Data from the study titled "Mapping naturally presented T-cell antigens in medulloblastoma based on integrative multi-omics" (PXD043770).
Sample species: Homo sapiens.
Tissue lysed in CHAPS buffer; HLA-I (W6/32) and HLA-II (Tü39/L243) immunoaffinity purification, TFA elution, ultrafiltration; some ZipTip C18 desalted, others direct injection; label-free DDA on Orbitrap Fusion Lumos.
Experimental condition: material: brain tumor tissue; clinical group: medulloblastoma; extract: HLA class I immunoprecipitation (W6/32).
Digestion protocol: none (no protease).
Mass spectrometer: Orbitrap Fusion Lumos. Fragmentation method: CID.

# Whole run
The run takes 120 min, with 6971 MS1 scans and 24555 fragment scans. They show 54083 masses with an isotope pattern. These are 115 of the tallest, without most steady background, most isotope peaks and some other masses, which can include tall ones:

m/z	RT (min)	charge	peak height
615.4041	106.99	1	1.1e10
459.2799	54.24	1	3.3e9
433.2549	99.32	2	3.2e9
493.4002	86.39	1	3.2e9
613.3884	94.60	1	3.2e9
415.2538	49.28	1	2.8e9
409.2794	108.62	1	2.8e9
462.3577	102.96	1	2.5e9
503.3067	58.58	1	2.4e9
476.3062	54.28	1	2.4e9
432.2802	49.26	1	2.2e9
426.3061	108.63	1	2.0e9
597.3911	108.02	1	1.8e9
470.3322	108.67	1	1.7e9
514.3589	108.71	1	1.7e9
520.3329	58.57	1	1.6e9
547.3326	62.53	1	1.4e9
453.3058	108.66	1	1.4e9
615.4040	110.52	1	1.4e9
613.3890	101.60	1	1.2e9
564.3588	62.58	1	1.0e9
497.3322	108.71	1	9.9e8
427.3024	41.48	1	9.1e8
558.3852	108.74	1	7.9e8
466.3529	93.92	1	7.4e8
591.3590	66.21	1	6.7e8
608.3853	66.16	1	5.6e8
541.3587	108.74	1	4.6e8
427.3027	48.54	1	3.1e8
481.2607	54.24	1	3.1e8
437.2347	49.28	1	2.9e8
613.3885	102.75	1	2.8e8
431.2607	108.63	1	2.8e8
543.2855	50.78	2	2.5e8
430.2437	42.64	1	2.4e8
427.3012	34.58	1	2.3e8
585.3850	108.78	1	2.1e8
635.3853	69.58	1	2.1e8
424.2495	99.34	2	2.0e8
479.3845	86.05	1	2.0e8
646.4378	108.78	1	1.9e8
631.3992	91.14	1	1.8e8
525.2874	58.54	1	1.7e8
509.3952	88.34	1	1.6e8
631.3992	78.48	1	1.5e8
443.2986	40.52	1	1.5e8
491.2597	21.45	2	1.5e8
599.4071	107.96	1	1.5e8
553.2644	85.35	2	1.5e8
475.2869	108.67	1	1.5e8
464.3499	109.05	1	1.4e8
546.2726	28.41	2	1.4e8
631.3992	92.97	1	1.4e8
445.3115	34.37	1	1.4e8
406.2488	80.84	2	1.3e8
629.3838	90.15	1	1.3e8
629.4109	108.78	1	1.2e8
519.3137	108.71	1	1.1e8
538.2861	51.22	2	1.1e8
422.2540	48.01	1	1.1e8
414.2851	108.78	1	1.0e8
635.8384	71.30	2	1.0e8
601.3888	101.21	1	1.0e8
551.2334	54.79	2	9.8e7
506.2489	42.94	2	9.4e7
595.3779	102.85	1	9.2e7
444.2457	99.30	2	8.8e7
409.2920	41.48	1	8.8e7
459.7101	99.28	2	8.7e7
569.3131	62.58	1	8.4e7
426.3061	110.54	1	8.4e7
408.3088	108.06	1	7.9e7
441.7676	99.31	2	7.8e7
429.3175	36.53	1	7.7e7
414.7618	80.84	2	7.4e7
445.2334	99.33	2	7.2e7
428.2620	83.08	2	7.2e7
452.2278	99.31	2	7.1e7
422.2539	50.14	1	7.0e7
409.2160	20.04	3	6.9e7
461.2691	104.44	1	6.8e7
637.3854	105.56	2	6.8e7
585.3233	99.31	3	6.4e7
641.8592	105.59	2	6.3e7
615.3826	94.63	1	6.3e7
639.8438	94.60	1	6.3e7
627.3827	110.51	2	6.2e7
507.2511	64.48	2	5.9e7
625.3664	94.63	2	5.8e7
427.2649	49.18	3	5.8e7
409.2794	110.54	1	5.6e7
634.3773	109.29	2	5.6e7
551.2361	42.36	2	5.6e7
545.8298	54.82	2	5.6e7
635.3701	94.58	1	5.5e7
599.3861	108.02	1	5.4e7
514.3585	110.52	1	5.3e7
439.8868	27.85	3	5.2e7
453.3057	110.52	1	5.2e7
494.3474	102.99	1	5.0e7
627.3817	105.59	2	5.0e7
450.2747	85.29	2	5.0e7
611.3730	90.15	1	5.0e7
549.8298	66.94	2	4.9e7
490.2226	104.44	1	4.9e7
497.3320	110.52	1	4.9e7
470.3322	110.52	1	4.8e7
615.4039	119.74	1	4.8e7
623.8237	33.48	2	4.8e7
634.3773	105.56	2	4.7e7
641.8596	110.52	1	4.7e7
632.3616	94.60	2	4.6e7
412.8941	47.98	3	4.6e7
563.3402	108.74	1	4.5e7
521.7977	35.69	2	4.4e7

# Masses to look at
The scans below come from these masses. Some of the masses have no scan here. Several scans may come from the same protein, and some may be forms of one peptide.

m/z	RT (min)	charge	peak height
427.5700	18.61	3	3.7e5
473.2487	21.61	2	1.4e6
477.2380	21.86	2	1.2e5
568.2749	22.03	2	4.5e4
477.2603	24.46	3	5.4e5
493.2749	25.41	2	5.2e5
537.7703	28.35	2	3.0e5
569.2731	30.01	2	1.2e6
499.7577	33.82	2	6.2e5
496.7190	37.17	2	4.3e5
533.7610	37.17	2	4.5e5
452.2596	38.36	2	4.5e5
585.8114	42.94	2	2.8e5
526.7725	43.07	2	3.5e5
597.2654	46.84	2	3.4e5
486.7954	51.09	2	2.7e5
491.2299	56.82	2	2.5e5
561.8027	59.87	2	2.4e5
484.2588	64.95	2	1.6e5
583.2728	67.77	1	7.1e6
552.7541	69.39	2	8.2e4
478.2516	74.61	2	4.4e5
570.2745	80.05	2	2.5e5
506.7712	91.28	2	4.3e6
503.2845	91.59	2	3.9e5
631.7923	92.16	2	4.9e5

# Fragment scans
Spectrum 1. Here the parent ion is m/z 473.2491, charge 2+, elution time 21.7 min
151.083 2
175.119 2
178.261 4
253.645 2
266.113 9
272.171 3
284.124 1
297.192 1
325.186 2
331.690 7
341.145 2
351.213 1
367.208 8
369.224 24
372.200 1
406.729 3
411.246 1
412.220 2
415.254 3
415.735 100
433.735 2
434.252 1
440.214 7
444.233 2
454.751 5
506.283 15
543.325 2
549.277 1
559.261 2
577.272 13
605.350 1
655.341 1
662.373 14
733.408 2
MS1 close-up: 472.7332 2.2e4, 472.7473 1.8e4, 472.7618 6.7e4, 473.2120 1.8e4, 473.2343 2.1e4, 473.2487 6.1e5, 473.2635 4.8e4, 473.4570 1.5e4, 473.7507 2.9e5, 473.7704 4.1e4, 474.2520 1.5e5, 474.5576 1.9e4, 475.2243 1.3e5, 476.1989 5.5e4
Peak identities: 175.119 is y1 | 253.645 is y4^2 | 266.113 is b3-H2O | 272.171 is y2 | 284.124 is b3 | 325.186 is PAGV internal | 331.690 is y6^2 | 341.145 is b4 | 351.213 is y3-H2O | 367.208 is y7^2 | 369.224 is y3 | 412.220 is a5 | 415.735 is y8^2 | 440.214 is b5 | 506.283 is y4 | 549.277 is a6 | 559.261 is b6-H2O | 577.272 is b6 | 605.350 is y5 | 662.373 is y6 | 733.408 is y7
Match: DPAGVHPPR
Probability: 0.99
Source protein: RNA cytosine C(5)-methyltransferase NSUN2 (NSUN2, Q08J23)

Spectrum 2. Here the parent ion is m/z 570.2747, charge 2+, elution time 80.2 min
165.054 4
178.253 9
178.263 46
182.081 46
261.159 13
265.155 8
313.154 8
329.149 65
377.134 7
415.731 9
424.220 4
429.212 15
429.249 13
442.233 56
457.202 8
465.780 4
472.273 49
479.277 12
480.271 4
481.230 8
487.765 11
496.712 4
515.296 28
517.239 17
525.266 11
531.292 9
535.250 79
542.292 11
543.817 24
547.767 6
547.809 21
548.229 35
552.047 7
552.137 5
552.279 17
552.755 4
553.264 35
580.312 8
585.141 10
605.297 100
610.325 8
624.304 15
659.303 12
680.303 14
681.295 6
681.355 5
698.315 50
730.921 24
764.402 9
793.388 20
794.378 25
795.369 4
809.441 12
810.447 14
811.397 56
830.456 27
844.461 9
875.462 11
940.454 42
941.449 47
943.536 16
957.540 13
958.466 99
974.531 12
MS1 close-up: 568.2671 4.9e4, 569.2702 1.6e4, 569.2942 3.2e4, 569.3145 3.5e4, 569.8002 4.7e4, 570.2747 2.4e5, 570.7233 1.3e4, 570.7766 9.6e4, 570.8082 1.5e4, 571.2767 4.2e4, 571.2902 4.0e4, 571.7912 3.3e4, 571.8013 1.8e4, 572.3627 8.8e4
Peak identities: 182.081 is y1 | 261.159 is LF internal | 329.149 is y2 | 424.220 is y3-H2O | 442.233 is y3 | 517.239 is b5-H2O | 535.250 is b5 | 605.297 is y4 | 680.303 is b6-H2O | 698.315 is b6 | 793.388 is b7-H2O | 794.378 is b7-NH3 | 811.397 is b7 | 940.454 is b8-H2O | 941.449 is b8-H2O 13C | 958.466 is b8
Match: AFTNTYLFY
Probability: 0.99
Source protein: Transmembrane channel-like protein 8 (TMC8, Q8IU68)

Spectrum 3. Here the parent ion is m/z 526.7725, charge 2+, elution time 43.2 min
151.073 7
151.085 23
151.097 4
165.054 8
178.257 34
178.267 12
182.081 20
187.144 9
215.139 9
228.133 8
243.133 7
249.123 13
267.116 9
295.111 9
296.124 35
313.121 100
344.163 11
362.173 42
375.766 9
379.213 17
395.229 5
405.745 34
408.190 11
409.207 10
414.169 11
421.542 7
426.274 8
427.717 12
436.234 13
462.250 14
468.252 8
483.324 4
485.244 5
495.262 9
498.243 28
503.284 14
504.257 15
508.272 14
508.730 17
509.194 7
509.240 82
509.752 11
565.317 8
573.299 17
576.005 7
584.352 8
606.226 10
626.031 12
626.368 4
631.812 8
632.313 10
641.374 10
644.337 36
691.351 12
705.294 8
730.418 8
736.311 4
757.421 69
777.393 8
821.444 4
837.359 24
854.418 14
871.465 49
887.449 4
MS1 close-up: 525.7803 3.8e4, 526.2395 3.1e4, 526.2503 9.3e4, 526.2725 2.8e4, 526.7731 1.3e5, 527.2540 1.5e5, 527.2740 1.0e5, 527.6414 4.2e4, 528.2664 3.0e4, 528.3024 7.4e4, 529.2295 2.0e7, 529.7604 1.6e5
Peak identities: 182.081 is y1 | 296.124 is y2 | 379.213 is b7^2 | 409.207 is y3 | 427.717 is b8-NH3^2 | 436.234 is b8^2 | 573.299 is b5 | 644.337 is b6 | 757.421 is b7 | 871.465 is b8
Match: RESSLALNY
Probability: 0.99
Source protein: Nuclear receptor corepressor 2 (NCOR2, Q9Y618)

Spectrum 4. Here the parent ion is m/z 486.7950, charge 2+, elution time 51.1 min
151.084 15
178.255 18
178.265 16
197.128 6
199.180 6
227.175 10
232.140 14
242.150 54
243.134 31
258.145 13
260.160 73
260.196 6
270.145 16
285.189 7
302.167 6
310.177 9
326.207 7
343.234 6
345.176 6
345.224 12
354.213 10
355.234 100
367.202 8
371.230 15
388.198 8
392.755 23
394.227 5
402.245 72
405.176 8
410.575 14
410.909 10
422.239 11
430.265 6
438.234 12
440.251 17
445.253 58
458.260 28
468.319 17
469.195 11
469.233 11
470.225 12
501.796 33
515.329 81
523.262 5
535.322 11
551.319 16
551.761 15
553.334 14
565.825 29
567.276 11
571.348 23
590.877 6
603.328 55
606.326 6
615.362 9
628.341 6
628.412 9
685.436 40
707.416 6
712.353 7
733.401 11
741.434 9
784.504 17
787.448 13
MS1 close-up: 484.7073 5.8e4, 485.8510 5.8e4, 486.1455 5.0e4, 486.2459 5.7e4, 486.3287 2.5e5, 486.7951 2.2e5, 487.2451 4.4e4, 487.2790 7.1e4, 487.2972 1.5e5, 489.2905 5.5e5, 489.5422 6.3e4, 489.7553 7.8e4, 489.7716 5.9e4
Peak identities: 232.140 is y2 | 258.145 is TVG internal | 260.160 is a3 | 270.145 is b3-H2O | 345.176 is b4 | 345.224 is y3 | 371.230 is TVGI internal | 392.755 is y8^2 | 402.245 is y4 | 430.265 is a5 | 440.251 is b5-H2O | 458.260 is b5 | 515.329 is y5 | 553.334 is b6-H2O | 571.348 is b6 | 628.412 is y6 | 685.436 is y7 | 784.504 is y8
Match: STVGIIGLGR
Probability: 0.99
Source protein: Glyoxylate reductase/hydroxypyruvate reductase (GRHPR, Q9UBQ7)

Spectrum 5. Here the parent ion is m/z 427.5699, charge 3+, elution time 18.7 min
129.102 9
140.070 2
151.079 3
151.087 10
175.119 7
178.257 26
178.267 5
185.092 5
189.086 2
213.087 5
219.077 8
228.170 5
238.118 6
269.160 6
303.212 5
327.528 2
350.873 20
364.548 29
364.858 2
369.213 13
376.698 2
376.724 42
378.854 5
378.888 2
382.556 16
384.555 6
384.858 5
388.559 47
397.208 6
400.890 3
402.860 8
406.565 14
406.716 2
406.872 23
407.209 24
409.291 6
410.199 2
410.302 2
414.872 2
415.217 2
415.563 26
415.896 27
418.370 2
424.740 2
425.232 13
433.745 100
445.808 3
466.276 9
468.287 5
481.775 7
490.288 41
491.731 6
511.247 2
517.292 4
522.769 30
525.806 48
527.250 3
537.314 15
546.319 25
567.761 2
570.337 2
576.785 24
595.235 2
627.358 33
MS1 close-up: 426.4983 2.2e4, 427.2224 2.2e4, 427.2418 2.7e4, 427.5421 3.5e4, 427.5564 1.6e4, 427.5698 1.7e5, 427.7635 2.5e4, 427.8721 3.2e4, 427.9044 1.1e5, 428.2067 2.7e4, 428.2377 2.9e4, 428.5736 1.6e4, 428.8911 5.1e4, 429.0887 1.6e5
Peak identities: 175.119 is y1 | 213.087 is b2-H2O | 269.160 is y4^2 | 303.212 is y2 | 350.873 is y9^3 | 376.724 is y6^2 | 384.555 is y10^3 | 397.208 is b4-H2O | 415.217 is b4 | 424.740 is y7-H2O^2 | 425.232 is y7-NH3^2 | 433.745 is y7^2 | 466.276 is y3 | 481.775 is y8-NH3^2 | 490.288 is y8^2 | 511.247 is b5-H2O | 517.292 is y9-NH3^2 | 525.806 is y9^2 | 537.314 is y4
Match: ETALNSKAYKR
Probability: 0.99
Source protein: SWI/SNF-related matrix-associated actin-dependent regulator of chromatin subfamily A member 2 (SMARCA2, P51531)

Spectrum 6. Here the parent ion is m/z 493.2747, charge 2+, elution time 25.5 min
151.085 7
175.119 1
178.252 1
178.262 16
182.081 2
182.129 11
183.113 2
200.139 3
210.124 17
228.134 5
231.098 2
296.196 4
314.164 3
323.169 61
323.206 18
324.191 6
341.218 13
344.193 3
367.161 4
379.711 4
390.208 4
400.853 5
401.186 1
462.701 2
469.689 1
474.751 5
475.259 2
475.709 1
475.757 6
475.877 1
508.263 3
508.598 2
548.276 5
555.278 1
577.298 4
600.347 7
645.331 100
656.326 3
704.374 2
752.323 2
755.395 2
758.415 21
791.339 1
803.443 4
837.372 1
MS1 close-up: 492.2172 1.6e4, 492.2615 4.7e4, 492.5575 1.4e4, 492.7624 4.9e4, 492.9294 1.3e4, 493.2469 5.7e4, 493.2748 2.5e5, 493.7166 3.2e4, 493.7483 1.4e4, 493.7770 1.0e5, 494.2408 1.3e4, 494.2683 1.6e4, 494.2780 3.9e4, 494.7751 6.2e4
Peak identities: 175.119 is y1 | 200.139 is a2 | 210.124 is b2-H2O | 228.134 is b2 | 314.164 is y6-H2O^2 | 323.169 is y6^2 | 323.206 is b3-H2O | 324.191 is b3-NH3 | 341.218 is b3 | 379.711 is y7^2 | 548.276 is y5 | 645.331 is y6 | 758.415 is y7
Match: QVIPGSQTR
Probability: 0.75
Lower-ranked matches: NLLPQSTGR (confidence 0.20)
Source protein: Metal transporter CNNM3 (CNNM3, Q8NE01), if the peptide is right

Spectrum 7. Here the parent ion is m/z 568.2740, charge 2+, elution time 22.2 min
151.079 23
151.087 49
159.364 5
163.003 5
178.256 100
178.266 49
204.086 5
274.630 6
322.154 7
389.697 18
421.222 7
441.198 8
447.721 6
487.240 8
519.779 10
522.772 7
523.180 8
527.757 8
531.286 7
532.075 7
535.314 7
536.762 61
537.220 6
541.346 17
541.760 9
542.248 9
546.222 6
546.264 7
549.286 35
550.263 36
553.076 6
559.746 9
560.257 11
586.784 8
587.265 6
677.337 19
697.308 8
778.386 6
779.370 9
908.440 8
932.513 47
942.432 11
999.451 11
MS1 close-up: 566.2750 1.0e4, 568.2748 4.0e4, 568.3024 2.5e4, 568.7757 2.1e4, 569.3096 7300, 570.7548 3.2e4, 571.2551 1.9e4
Peak identities: 322.154 is y2 | 389.697 is y6^2 | 421.222 is y3 | 441.198 is b4-H2O | 549.286 is y4 | 587.265 is b5 | 677.337 is y5 | 697.308 is b6-H2O | 778.386 is y6
Match: EVETQQVM[+15.9949]R
Probability: 0.99
Source protein: 5-azacytidine-induced protein 2 (AZI2, Q9H6S1)

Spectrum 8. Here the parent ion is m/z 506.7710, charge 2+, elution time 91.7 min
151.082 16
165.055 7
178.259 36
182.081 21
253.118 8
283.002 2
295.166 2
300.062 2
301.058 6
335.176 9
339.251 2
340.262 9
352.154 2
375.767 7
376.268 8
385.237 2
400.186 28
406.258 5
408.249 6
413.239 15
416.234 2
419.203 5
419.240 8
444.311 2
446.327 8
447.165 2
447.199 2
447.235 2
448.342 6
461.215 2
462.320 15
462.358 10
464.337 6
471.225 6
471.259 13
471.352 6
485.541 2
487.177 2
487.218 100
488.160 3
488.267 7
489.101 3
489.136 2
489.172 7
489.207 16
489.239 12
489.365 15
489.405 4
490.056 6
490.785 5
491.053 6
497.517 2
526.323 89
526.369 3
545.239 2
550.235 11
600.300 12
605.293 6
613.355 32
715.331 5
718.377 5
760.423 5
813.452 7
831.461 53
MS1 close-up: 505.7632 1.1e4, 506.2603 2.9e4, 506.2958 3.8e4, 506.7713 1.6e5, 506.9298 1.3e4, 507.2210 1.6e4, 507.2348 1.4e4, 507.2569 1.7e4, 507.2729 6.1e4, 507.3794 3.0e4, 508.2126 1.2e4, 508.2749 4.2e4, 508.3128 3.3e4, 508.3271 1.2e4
Peak identities: 182.081 is y1 | 253.118 is y2 | 400.186 is y3 | 413.239 is b4 | 487.218 is y4 | 526.323 is b5 | 600.300 is y5 | 613.355 is b6 | 715.331 is y6 | 760.423 is b7 | 813.452 is b8-H2O | 831.461 is b8
Match: ALLDLSFAY
Probability: 0.99
Source protein: Tapasin (TAPBP, O15533)

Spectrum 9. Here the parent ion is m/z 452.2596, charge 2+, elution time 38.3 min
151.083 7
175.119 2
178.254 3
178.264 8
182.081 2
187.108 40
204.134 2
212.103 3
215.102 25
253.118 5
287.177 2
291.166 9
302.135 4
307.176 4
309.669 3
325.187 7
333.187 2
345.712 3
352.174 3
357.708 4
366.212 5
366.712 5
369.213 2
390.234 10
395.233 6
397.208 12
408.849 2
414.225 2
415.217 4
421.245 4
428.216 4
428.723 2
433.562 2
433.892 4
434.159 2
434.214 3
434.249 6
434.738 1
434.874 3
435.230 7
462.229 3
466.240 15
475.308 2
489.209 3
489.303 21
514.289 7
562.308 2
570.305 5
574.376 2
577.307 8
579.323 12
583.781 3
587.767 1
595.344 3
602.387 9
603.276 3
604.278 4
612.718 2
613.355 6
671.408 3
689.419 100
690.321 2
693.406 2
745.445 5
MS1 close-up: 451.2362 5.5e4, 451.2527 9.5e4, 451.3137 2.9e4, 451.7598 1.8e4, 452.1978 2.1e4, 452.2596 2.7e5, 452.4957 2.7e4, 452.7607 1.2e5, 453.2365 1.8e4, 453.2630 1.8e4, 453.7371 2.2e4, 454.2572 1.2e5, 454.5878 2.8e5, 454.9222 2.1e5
Peak identities: 187.108 is a2 | 204.134 is y2 | 215.102 is b2 | 291.166 is y3 | 302.135 is b3 | 390.234 is y4 | 397.208 is b4-H2O | 415.217 is b4 | 489.303 is y5 | 514.289 is b5 | 595.344 is b6-H2O | 602.387 is y6 | 613.355 is b6 | 671.408 is y7-H2O | 689.419 is y7
Match: DVSIVVSGK
Probability: 0.99
Source protein: Zinc finger and BTB domain-containing protein 10 (ZBTB10, Q96DT7)

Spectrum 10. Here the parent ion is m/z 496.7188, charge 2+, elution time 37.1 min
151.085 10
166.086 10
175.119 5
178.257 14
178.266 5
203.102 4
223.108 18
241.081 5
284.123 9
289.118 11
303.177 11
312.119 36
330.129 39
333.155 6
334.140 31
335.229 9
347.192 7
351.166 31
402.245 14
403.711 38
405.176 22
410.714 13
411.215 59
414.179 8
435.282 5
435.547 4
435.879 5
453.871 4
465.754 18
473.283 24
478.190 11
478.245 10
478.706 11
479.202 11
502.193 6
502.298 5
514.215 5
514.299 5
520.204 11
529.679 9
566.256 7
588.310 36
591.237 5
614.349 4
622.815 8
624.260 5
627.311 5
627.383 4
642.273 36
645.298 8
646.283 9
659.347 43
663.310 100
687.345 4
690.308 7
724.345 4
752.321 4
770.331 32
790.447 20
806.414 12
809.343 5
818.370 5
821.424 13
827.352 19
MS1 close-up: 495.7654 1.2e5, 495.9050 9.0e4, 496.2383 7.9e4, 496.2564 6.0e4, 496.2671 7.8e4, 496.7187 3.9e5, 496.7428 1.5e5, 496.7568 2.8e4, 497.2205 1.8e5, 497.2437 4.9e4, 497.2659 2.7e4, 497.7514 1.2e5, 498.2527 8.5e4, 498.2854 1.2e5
Peak identities: 166.086 is y1 | 223.108 is y2 | 241.081 is b2-H2O | 312.119 is b3-H2O | 330.129 is b3 | 333.155 is y3-H2O | 334.140 is y3-NH3 | 351.166 is y3 | 514.215 is b5 | 566.256 is y5 | 624.260 is b6-H2O | 642.273 is b6 | 645.298 is y6-H2O | 646.283 is y6-NH3 | 663.310 is y6 | 752.321 is b7-H2O | 770.331 is b7 | 809.343 is b8-H2O | 827.352 is b8
Match: EEAPSQQGF
Probability: 0.99
Source protein: Zinc finger protein 548 (ZNF548, Q8NEK5)

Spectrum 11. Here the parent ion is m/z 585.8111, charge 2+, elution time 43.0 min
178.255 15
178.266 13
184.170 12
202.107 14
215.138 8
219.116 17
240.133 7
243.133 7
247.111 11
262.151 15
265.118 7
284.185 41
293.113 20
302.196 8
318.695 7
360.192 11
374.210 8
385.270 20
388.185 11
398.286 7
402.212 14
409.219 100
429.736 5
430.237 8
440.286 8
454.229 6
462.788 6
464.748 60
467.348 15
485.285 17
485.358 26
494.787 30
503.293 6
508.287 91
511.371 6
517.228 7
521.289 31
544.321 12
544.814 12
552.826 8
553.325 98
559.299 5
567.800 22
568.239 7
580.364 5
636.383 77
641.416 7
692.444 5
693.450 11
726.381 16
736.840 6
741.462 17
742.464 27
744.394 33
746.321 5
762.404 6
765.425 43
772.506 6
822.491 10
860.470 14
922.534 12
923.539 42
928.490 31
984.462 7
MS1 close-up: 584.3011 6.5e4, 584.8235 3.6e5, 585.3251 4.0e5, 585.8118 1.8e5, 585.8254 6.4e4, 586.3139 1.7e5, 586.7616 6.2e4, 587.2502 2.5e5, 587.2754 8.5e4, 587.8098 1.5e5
Peak identities: 215.138 is a2 | 243.133 is b2 | 262.151 is y2 | 265.118 is YE-CO internal | 293.113 is YE internal | 318.695 is y5^2 | 374.210 is y6-H2O^2 | 388.185 is b3-H2O | 409.219 is y3 | 464.748 is y7^2 | 508.287 is y4 | 517.228 is b4-H2O | 521.289 is y8^2 | 636.383 is y5 | 744.394 is b6-H2O | 762.404 is b6 | 765.425 is y6 | 928.490 is y7
Match: ELYEKVFSR
Probability: 0.99
Source protein: Patatin-like phospholipase domain-containing protein 6 (PNPLA6, Q8IY17)

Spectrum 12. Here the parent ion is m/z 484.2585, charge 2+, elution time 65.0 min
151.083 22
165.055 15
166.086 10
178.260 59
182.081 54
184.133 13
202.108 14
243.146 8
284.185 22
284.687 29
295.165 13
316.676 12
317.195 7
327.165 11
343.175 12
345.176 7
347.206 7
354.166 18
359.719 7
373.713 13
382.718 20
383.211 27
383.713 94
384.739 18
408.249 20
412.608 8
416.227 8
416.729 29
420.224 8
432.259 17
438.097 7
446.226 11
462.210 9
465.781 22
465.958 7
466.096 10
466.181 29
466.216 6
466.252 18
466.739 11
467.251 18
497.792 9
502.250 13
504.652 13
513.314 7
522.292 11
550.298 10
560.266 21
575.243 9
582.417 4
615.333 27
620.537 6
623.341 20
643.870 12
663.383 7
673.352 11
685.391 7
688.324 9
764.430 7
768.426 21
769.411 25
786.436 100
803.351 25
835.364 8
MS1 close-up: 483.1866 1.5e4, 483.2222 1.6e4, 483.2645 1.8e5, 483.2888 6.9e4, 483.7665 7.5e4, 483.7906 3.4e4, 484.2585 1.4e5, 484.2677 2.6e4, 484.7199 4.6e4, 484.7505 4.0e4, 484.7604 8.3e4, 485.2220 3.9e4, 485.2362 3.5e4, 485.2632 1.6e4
Peak identities: 182.081 is y1 | 295.165 is y2 | 327.165 is b4-H2O | 345.176 is b4 | 408.249 is y3 | 446.226 is b5 | 522.292 is y4 | 560.266 is b6 | 623.341 is y5 | 673.352 is b7 | 768.426 is b8-H2O | 769.411 is b8-NH3 | 786.436 is b8
Match: GTSVTNLLY
Probability: 0.99
Source protein: Very large A-kinase anchor protein (CRYBG3, Q68DQ2)
Likely also present: VESSVLTSF (2+, m/z 484.75): 166.086 is y1 | 354.166 is y3 | 467.251 is y4 | 502.250 is b5 | 615.333 is b6

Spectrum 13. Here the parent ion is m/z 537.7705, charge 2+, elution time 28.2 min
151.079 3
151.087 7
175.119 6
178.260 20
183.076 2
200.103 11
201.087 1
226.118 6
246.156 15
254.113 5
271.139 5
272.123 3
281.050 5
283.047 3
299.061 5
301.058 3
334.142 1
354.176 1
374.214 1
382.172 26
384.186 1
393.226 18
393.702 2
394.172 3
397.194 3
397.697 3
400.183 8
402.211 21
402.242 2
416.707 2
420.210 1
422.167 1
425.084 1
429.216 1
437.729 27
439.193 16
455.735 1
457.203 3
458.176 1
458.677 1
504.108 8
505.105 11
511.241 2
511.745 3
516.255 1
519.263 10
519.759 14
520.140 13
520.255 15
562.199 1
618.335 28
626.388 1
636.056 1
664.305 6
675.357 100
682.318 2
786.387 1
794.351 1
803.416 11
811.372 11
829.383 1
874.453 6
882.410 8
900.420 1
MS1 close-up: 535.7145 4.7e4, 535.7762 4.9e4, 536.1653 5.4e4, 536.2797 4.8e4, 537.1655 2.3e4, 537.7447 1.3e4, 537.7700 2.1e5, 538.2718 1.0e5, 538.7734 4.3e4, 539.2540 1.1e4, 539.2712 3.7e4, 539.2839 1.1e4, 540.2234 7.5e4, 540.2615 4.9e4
Peak identities: 175.119 is y1 | 183.076 is b2-H2O | 200.103 is AQ internal | 201.087 is b2 | 226.118 is PQ internal | 246.156 is y2 | 254.113 is b3-H2O | 271.139 is AAQ internal | 272.123 is b3 | 354.176 is AQGP internal | 382.172 is b4-H2O | 393.226 is y3 | 393.702 is y7-NH3^2 | 400.183 is b4 | 402.211 is y7^2 | 429.216 is y8-NH3^2 | 437.729 is y8^2 | 439.193 is b5-H2O | 457.203 is b5 | 618.335 is y5 | 664.305 is b7-H2O | 675.357 is y6 | 682.318 is b7 | 786.387 is y7-NH3 | 803.416 is y7 | 811.372 is b8-H2O | 829.383 is b8 | 874.453 is y8 | 882.410 is b9-H2O | 900.420 is b9
Match: EAAQGPQFAR
Probability: 0.99
Source protein: Protein NYNRIN (NYNRIN, Q9P2P1)

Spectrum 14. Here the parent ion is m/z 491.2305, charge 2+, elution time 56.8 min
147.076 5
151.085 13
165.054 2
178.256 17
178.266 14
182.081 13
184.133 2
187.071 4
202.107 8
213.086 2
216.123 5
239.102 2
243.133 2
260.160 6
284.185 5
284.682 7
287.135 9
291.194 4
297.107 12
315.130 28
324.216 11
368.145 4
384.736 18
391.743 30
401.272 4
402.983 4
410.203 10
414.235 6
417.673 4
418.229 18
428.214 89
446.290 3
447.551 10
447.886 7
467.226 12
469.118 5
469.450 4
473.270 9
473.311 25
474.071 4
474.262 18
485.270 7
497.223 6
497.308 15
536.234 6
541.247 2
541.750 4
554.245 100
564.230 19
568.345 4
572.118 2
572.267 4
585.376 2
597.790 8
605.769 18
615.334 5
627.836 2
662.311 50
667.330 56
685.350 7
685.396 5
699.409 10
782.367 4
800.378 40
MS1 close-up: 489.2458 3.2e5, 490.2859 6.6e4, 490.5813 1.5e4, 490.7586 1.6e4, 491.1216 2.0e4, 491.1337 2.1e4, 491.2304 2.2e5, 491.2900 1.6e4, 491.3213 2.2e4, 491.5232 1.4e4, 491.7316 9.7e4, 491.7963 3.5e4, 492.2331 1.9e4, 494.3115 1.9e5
Peak identities: 182.081 is y1 | 187.071 is b2 | 287.135 is a4 | 297.107 is y2 | 315.130 is b4 | 410.203 is b5-H2O | 428.214 is b5 | 467.226 is b6-H2O | 497.223 is y4 | 536.234 is y5-H2O | 554.245 is y5 | 572.267 is b7 | 667.330 is y6 | 685.350 is b8 | 782.367 is b9-H2O | 800.378 is b9
Match: GEGAIGSLDY
Probability: 0.99
Source protein: Ubiquitin-conjugating enzyme E2 J1 (UBE2J1, Q9Y385)

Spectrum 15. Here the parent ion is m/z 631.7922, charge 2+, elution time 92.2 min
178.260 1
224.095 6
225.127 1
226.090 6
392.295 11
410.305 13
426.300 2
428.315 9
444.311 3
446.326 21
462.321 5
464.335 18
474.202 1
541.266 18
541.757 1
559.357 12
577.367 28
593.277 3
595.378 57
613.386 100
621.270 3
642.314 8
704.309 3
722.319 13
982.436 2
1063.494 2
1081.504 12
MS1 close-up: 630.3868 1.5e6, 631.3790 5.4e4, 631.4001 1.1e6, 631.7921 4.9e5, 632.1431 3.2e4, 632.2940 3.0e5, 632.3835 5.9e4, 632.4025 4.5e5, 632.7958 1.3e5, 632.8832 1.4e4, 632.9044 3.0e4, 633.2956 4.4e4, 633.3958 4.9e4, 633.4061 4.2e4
Peak identities: 474.202 is b3 | 541.266 is y4 | 593.277 is a4 | 621.270 is b4 | 642.314 is y5 | 704.309 is b5-H2O | 722.319 is b5 | 982.436 is b7 | 1063.494 is b8-H2O | 1081.504 is b8
Match: YYFFTPYVY
Probability: 0.99
Source protein: Lathosterol oxidase (SC5D, O75845)

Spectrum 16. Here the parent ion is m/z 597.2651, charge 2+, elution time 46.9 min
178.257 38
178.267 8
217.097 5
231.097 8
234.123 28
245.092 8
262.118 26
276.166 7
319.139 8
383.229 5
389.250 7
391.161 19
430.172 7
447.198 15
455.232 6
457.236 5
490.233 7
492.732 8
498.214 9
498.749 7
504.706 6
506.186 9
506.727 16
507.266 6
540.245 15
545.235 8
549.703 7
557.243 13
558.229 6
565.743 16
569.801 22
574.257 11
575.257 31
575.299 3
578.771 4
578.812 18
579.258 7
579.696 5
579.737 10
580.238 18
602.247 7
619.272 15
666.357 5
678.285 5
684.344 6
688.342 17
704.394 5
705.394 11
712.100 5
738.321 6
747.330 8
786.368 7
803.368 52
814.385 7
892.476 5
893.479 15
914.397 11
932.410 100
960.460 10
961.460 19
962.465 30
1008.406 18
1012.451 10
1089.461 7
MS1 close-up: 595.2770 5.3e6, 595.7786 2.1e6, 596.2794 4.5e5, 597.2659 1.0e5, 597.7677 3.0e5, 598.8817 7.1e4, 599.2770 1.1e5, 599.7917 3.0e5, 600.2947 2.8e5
Peak identities: 234.123 is a2 | 245.092 is b2-NH3 | 262.118 is b2 | 319.139 is y2 | 391.161 is b3 | 430.172 is y3-NH3 | 447.198 is y3 | 498.214 is b8-NH3^2 | 506.186 is b4 | 506.727 is b8^2 | 507.266 is LQQH internal | 540.245 is y8^2 | 557.243 is y4-H2O | 558.229 is y4-NH3 | 575.257 is y4 | 602.247 is b5-NH3 | 619.272 is b5 | 688.342 is y5 | 747.330 is b6 | 803.368 is y6 | 914.397 is y7-H2O | 932.410 is y7 | 1012.451 is b8
Match: NFEDLQQHY
Probability: 0.99
Source protein: Zinc finger protein 462 (ZNF462, Q96JM2)

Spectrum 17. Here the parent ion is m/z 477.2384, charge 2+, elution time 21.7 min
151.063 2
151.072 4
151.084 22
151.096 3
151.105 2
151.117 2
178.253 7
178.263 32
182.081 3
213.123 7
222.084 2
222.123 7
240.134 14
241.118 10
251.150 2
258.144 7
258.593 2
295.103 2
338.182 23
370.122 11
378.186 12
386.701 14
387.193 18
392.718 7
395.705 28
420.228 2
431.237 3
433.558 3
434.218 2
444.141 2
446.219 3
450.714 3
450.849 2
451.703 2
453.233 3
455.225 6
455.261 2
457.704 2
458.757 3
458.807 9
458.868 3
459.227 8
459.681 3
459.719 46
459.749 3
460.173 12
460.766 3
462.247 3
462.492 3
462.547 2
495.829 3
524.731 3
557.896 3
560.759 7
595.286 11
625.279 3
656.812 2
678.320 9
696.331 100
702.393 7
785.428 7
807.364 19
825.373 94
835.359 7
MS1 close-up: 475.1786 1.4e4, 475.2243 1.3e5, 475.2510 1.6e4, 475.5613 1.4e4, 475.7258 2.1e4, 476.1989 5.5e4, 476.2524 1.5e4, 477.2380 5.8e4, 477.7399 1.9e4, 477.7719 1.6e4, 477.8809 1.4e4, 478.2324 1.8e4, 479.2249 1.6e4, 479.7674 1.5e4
Peak identities: 182.081 is y1 | 240.134 is b2-H2O | 241.118 is b2-NH3 | 258.144 is b2 | 338.182 is y2 | 378.186 is b6-NH3^2 | 386.701 is b6^2 | 595.286 is y4 | 678.320 is y5-H2O | 696.331 is y5 | 807.364 is y6-H2O | 825.373 is y6
Match: KETQERY
Probability: 0.90
Lower-ranked matches: KEAHETAPA (confidence 0.05)

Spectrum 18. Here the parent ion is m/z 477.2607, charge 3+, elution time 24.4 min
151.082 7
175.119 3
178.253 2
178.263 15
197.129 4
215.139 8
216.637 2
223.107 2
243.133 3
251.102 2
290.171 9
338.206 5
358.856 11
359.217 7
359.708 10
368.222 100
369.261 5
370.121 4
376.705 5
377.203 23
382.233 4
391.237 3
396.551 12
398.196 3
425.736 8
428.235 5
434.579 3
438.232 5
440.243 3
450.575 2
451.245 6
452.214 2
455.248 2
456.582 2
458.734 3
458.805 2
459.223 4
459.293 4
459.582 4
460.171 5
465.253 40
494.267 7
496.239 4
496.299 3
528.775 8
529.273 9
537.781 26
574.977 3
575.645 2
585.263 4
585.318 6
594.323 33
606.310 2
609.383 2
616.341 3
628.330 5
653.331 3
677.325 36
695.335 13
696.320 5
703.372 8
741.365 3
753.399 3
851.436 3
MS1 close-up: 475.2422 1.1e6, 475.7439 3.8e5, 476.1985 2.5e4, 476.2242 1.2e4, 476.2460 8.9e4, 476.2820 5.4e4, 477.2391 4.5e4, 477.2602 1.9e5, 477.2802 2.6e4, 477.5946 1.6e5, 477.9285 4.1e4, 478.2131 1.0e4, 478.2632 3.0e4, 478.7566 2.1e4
Peak identities: 175.119 is y1 | 215.139 is a2 | 243.133 is b2 | 338.206 is b3-H2O | 358.856 is y8^3 | 359.217 is y5-H2O^2 | 359.708 is y5-NH3^2 | 368.222 is y5^2 | 396.551 is y9^3 | 425.736 is y6^2 | 494.267 is y7^2 | 528.775 is y8-H2O^2 | 529.273 is y8-H2O^2 13C | 537.781 is y8^2 | 585.318 is y9-H2O^2 | 594.323 is y9^2 | 628.330 is b10^2 | 677.325 is b6-H2O | 695.335 is b6
Match: EIISHDTRRFR
Probability: 0.99
Source protein: NADH-cytochrome b5 reductase 3 (CYB5R3, P00387)

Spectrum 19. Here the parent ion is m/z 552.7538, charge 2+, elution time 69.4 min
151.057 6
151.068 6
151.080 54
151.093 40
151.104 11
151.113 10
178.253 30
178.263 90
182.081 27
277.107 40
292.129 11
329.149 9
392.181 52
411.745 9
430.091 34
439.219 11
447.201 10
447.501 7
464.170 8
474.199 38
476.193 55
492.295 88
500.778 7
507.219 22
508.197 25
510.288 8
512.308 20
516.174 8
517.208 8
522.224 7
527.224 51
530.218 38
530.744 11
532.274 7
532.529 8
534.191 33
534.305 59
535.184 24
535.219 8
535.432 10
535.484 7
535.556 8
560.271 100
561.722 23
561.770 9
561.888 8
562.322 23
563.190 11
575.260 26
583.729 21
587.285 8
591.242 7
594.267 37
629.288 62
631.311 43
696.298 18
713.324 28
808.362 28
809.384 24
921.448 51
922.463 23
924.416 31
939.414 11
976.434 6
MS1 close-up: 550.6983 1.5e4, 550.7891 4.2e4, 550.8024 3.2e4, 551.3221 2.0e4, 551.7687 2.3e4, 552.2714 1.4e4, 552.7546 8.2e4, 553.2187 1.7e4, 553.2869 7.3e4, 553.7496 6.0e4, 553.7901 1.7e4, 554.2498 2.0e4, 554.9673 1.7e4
Peak identities: 392.181 is y3 | 474.199 is b4 | 527.224 is b5-H2O | 560.271 is y5 | 631.311 is y6 | 713.324 is b7 | 939.414 is b9
Match: GEWTAPAPEF
Probability: 0.90
Source protein: Small ribosomal subunit protein uS2 (RPSA, P08865)
Likely also present: ALIDVFHQY (2+, m/z 553.29): 182.081 is y1 | 447.201 is y3 | 512.308 is b5 | 594.267 is y4 | 808.362 is y6 | 921.448 is y7

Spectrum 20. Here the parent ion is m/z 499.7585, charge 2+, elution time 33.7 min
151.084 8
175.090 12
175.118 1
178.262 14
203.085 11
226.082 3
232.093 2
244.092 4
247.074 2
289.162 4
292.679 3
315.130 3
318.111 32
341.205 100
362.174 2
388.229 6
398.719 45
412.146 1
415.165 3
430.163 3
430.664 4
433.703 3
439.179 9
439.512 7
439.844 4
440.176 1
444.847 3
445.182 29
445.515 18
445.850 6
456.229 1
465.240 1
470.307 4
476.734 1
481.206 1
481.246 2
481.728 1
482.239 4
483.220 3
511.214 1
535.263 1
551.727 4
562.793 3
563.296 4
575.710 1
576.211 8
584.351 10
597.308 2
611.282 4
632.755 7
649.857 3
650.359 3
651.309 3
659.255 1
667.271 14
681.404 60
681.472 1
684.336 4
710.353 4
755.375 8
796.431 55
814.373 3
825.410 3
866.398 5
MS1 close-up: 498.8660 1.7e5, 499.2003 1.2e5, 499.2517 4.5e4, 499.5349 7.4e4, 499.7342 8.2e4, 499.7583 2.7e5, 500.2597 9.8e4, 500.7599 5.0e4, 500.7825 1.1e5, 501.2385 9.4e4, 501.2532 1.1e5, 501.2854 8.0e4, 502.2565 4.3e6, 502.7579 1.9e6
Peak identities: 175.090 is a2 | 175.118 is y1 | 203.085 is b2 | 247.074 is MD internal | 289.162 is y2 | 292.679 is y5^2 | 318.111 is b3 | 341.205 is y6^2 | 388.229 is y3 | 398.719 is y7^2 | 415.165 is b4 | 584.351 is y5 | 611.282 is b6 | 681.404 is y6 | 710.353 is b7 | 796.431 is y7
Match: AMDPPVVNR
Probability: 0.99
Source protein: Trophinin (TRO, Q12816)

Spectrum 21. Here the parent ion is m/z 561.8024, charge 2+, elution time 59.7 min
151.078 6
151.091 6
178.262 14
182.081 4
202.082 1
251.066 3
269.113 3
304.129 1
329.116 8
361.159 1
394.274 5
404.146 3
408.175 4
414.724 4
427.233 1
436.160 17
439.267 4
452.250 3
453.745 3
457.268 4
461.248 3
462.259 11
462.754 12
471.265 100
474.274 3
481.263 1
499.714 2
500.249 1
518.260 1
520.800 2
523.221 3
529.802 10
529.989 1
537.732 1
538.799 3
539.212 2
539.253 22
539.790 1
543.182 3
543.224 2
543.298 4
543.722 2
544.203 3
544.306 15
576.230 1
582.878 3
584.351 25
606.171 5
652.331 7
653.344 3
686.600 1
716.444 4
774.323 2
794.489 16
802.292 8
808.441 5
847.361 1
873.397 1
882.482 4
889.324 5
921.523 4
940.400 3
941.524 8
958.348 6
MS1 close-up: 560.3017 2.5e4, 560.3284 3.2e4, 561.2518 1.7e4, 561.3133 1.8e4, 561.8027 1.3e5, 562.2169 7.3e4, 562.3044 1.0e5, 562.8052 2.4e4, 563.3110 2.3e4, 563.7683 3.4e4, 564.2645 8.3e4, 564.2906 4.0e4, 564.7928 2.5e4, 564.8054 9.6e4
Peak identities: 182.081 is y1 | 202.082 is b2 | 329.116 is y2 | 462.259 is b8-H2O^2 | 462.754 is b8-NH3^2 | 471.265 is b4 | 529.802 is precursor-CH4SO^2 | 539.253 is y4 | 584.351 is b5 | 652.331 is y5 | 794.489 is b7 | 808.441 is y6 | 921.523 is y7 | 941.524 is b8
Match: SNLRLPLM[+15.9949]Y
Probability: 0.99
Source protein: Seizure 6-like protein (SEZ6L, Q9BYH1)

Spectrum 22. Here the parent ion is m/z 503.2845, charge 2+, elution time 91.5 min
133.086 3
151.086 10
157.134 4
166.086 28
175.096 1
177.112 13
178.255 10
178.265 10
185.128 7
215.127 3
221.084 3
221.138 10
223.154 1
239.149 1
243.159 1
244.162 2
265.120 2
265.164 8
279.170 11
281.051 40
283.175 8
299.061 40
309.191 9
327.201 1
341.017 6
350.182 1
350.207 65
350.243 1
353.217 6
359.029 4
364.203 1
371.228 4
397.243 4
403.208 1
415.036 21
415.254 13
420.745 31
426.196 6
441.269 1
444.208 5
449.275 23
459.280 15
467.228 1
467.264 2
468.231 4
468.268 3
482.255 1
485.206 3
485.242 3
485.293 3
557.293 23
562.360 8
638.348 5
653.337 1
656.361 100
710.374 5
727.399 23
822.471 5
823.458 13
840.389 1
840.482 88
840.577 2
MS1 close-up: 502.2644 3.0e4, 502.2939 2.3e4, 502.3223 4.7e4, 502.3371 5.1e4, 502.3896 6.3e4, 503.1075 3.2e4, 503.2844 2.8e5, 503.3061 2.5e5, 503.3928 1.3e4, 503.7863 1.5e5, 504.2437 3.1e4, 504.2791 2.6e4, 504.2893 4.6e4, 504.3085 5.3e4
Peak identities: 157.134 is AL-CO internal | 166.086 is y1 | 185.128 is AL internal | 279.170 is y2 | 350.207 is y3 | 426.196 is b4-H2O | 444.208 is b4 | 449.275 is y4 | 557.293 is b5 | 562.360 is y5 | 638.348 is b6-H2O | 656.361 is b6 | 710.374 is b7-NH3 | 727.399 is b7 | 822.471 is b8-H2O | 823.458 is b8-NH3 | 840.482 is b8
Match: NESIIVALF
Probability: 0.99
Source protein: Ubiquitin carboxyl-terminal hydrolase 8 (USP8, P40818)

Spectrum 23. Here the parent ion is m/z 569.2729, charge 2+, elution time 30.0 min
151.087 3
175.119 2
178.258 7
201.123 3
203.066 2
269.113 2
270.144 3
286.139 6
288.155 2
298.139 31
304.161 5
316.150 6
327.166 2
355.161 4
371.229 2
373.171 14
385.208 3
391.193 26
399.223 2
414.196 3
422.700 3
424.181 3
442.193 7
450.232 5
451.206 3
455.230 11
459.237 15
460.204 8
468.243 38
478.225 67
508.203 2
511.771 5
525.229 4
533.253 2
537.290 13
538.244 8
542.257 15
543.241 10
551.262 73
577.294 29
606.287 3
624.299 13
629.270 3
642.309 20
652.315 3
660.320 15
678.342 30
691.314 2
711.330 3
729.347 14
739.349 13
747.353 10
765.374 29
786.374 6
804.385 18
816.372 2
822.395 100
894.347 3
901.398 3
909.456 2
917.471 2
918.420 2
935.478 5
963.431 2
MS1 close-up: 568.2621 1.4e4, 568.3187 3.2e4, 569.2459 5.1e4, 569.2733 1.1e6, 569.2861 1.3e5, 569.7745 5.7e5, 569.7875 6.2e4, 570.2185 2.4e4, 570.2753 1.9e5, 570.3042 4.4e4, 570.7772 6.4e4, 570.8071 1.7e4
Peak identities: 175.119 is y1 | 201.123 is SI internal | 203.066 is b2 | 288.155 is a3 | 298.139 is b3-H2O | 304.161 is y2 | 316.150 is b3 | 355.161 is b4-H2O | 373.171 is b4 | 391.193 is y3 | 442.193 is b5-H2O | 459.237 is y9-H2O^2 | 460.204 is b5 | 468.243 is y9^2 | 478.225 is y4 | 543.241 is b6-H2O | 577.294 is y5 | 642.309 is b7-H2O | 660.320 is b7 | 678.342 is y6 | 729.347 is b8-H2O | 747.353 is b8 | 765.374 is y7 | 804.385 is y8-H2O | 816.372 is b9-H2O | 822.395 is y8 | 917.471 is y9-H2O | 935.478 is y9 | 963.431 is b10
Match: DSIGSTVSSER
Probability: 0.99
Source protein: Max dimerization protein 1 (MXD1, Q05195)

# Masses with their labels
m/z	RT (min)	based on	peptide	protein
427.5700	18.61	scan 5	ETALNSKAYKR	SMARCA2
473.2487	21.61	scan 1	DPAGVHPPR	NSUN2
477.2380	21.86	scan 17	KETQERY	-
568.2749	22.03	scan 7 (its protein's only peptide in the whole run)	EVETQQVM[+15.9949]R	AZI2 (rests on one peptide)
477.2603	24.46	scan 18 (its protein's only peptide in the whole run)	EIISHDTRRFR	CYB5R3 (rests on one peptide)
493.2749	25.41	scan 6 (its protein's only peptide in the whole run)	QVIPGSQTR (uncertain)	CNNM3, if the peptide is right (rests on one peptide)
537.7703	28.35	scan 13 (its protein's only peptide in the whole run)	EAAQGPQFAR	NYNRIN (rests on one peptide)
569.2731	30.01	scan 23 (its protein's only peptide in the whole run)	DSIGSTVSSER	MXD1 (rests on one peptide)
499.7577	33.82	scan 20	AMDPPVVNR	TRO
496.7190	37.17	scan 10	EEAPSQQGF	ZNF548
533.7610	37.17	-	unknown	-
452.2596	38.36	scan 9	DVSIVVSGK	ZBTB10
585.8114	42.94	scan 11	ELYEKVFSR	PNPLA6
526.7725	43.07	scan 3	RESSLALNY	NCOR2
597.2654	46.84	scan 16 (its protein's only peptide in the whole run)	NFEDLQQHY	ZNF462 (rests on one peptide)
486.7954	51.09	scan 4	STVGIIGLGR	GRHPR
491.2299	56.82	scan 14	GEGAIGSLDY	UBE2J1
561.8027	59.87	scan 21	SNLRLPLM[+15.9949]Y	SEZ6L
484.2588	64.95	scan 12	GTSVTNLLY	CRYBG3
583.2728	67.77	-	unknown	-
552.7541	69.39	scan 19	GEWTAPAPEF	RPSA
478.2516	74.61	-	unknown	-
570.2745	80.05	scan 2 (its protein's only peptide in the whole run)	AFTNTYLFY	TMC8 (rests on one peptide)
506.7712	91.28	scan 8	ALLDLSFAY	TAPBP
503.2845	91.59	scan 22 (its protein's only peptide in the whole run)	NESIIVALF	USP8 (rests on one peptide)
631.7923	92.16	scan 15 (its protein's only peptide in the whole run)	YYFFTPYVY	SC5D (rests on one peptide)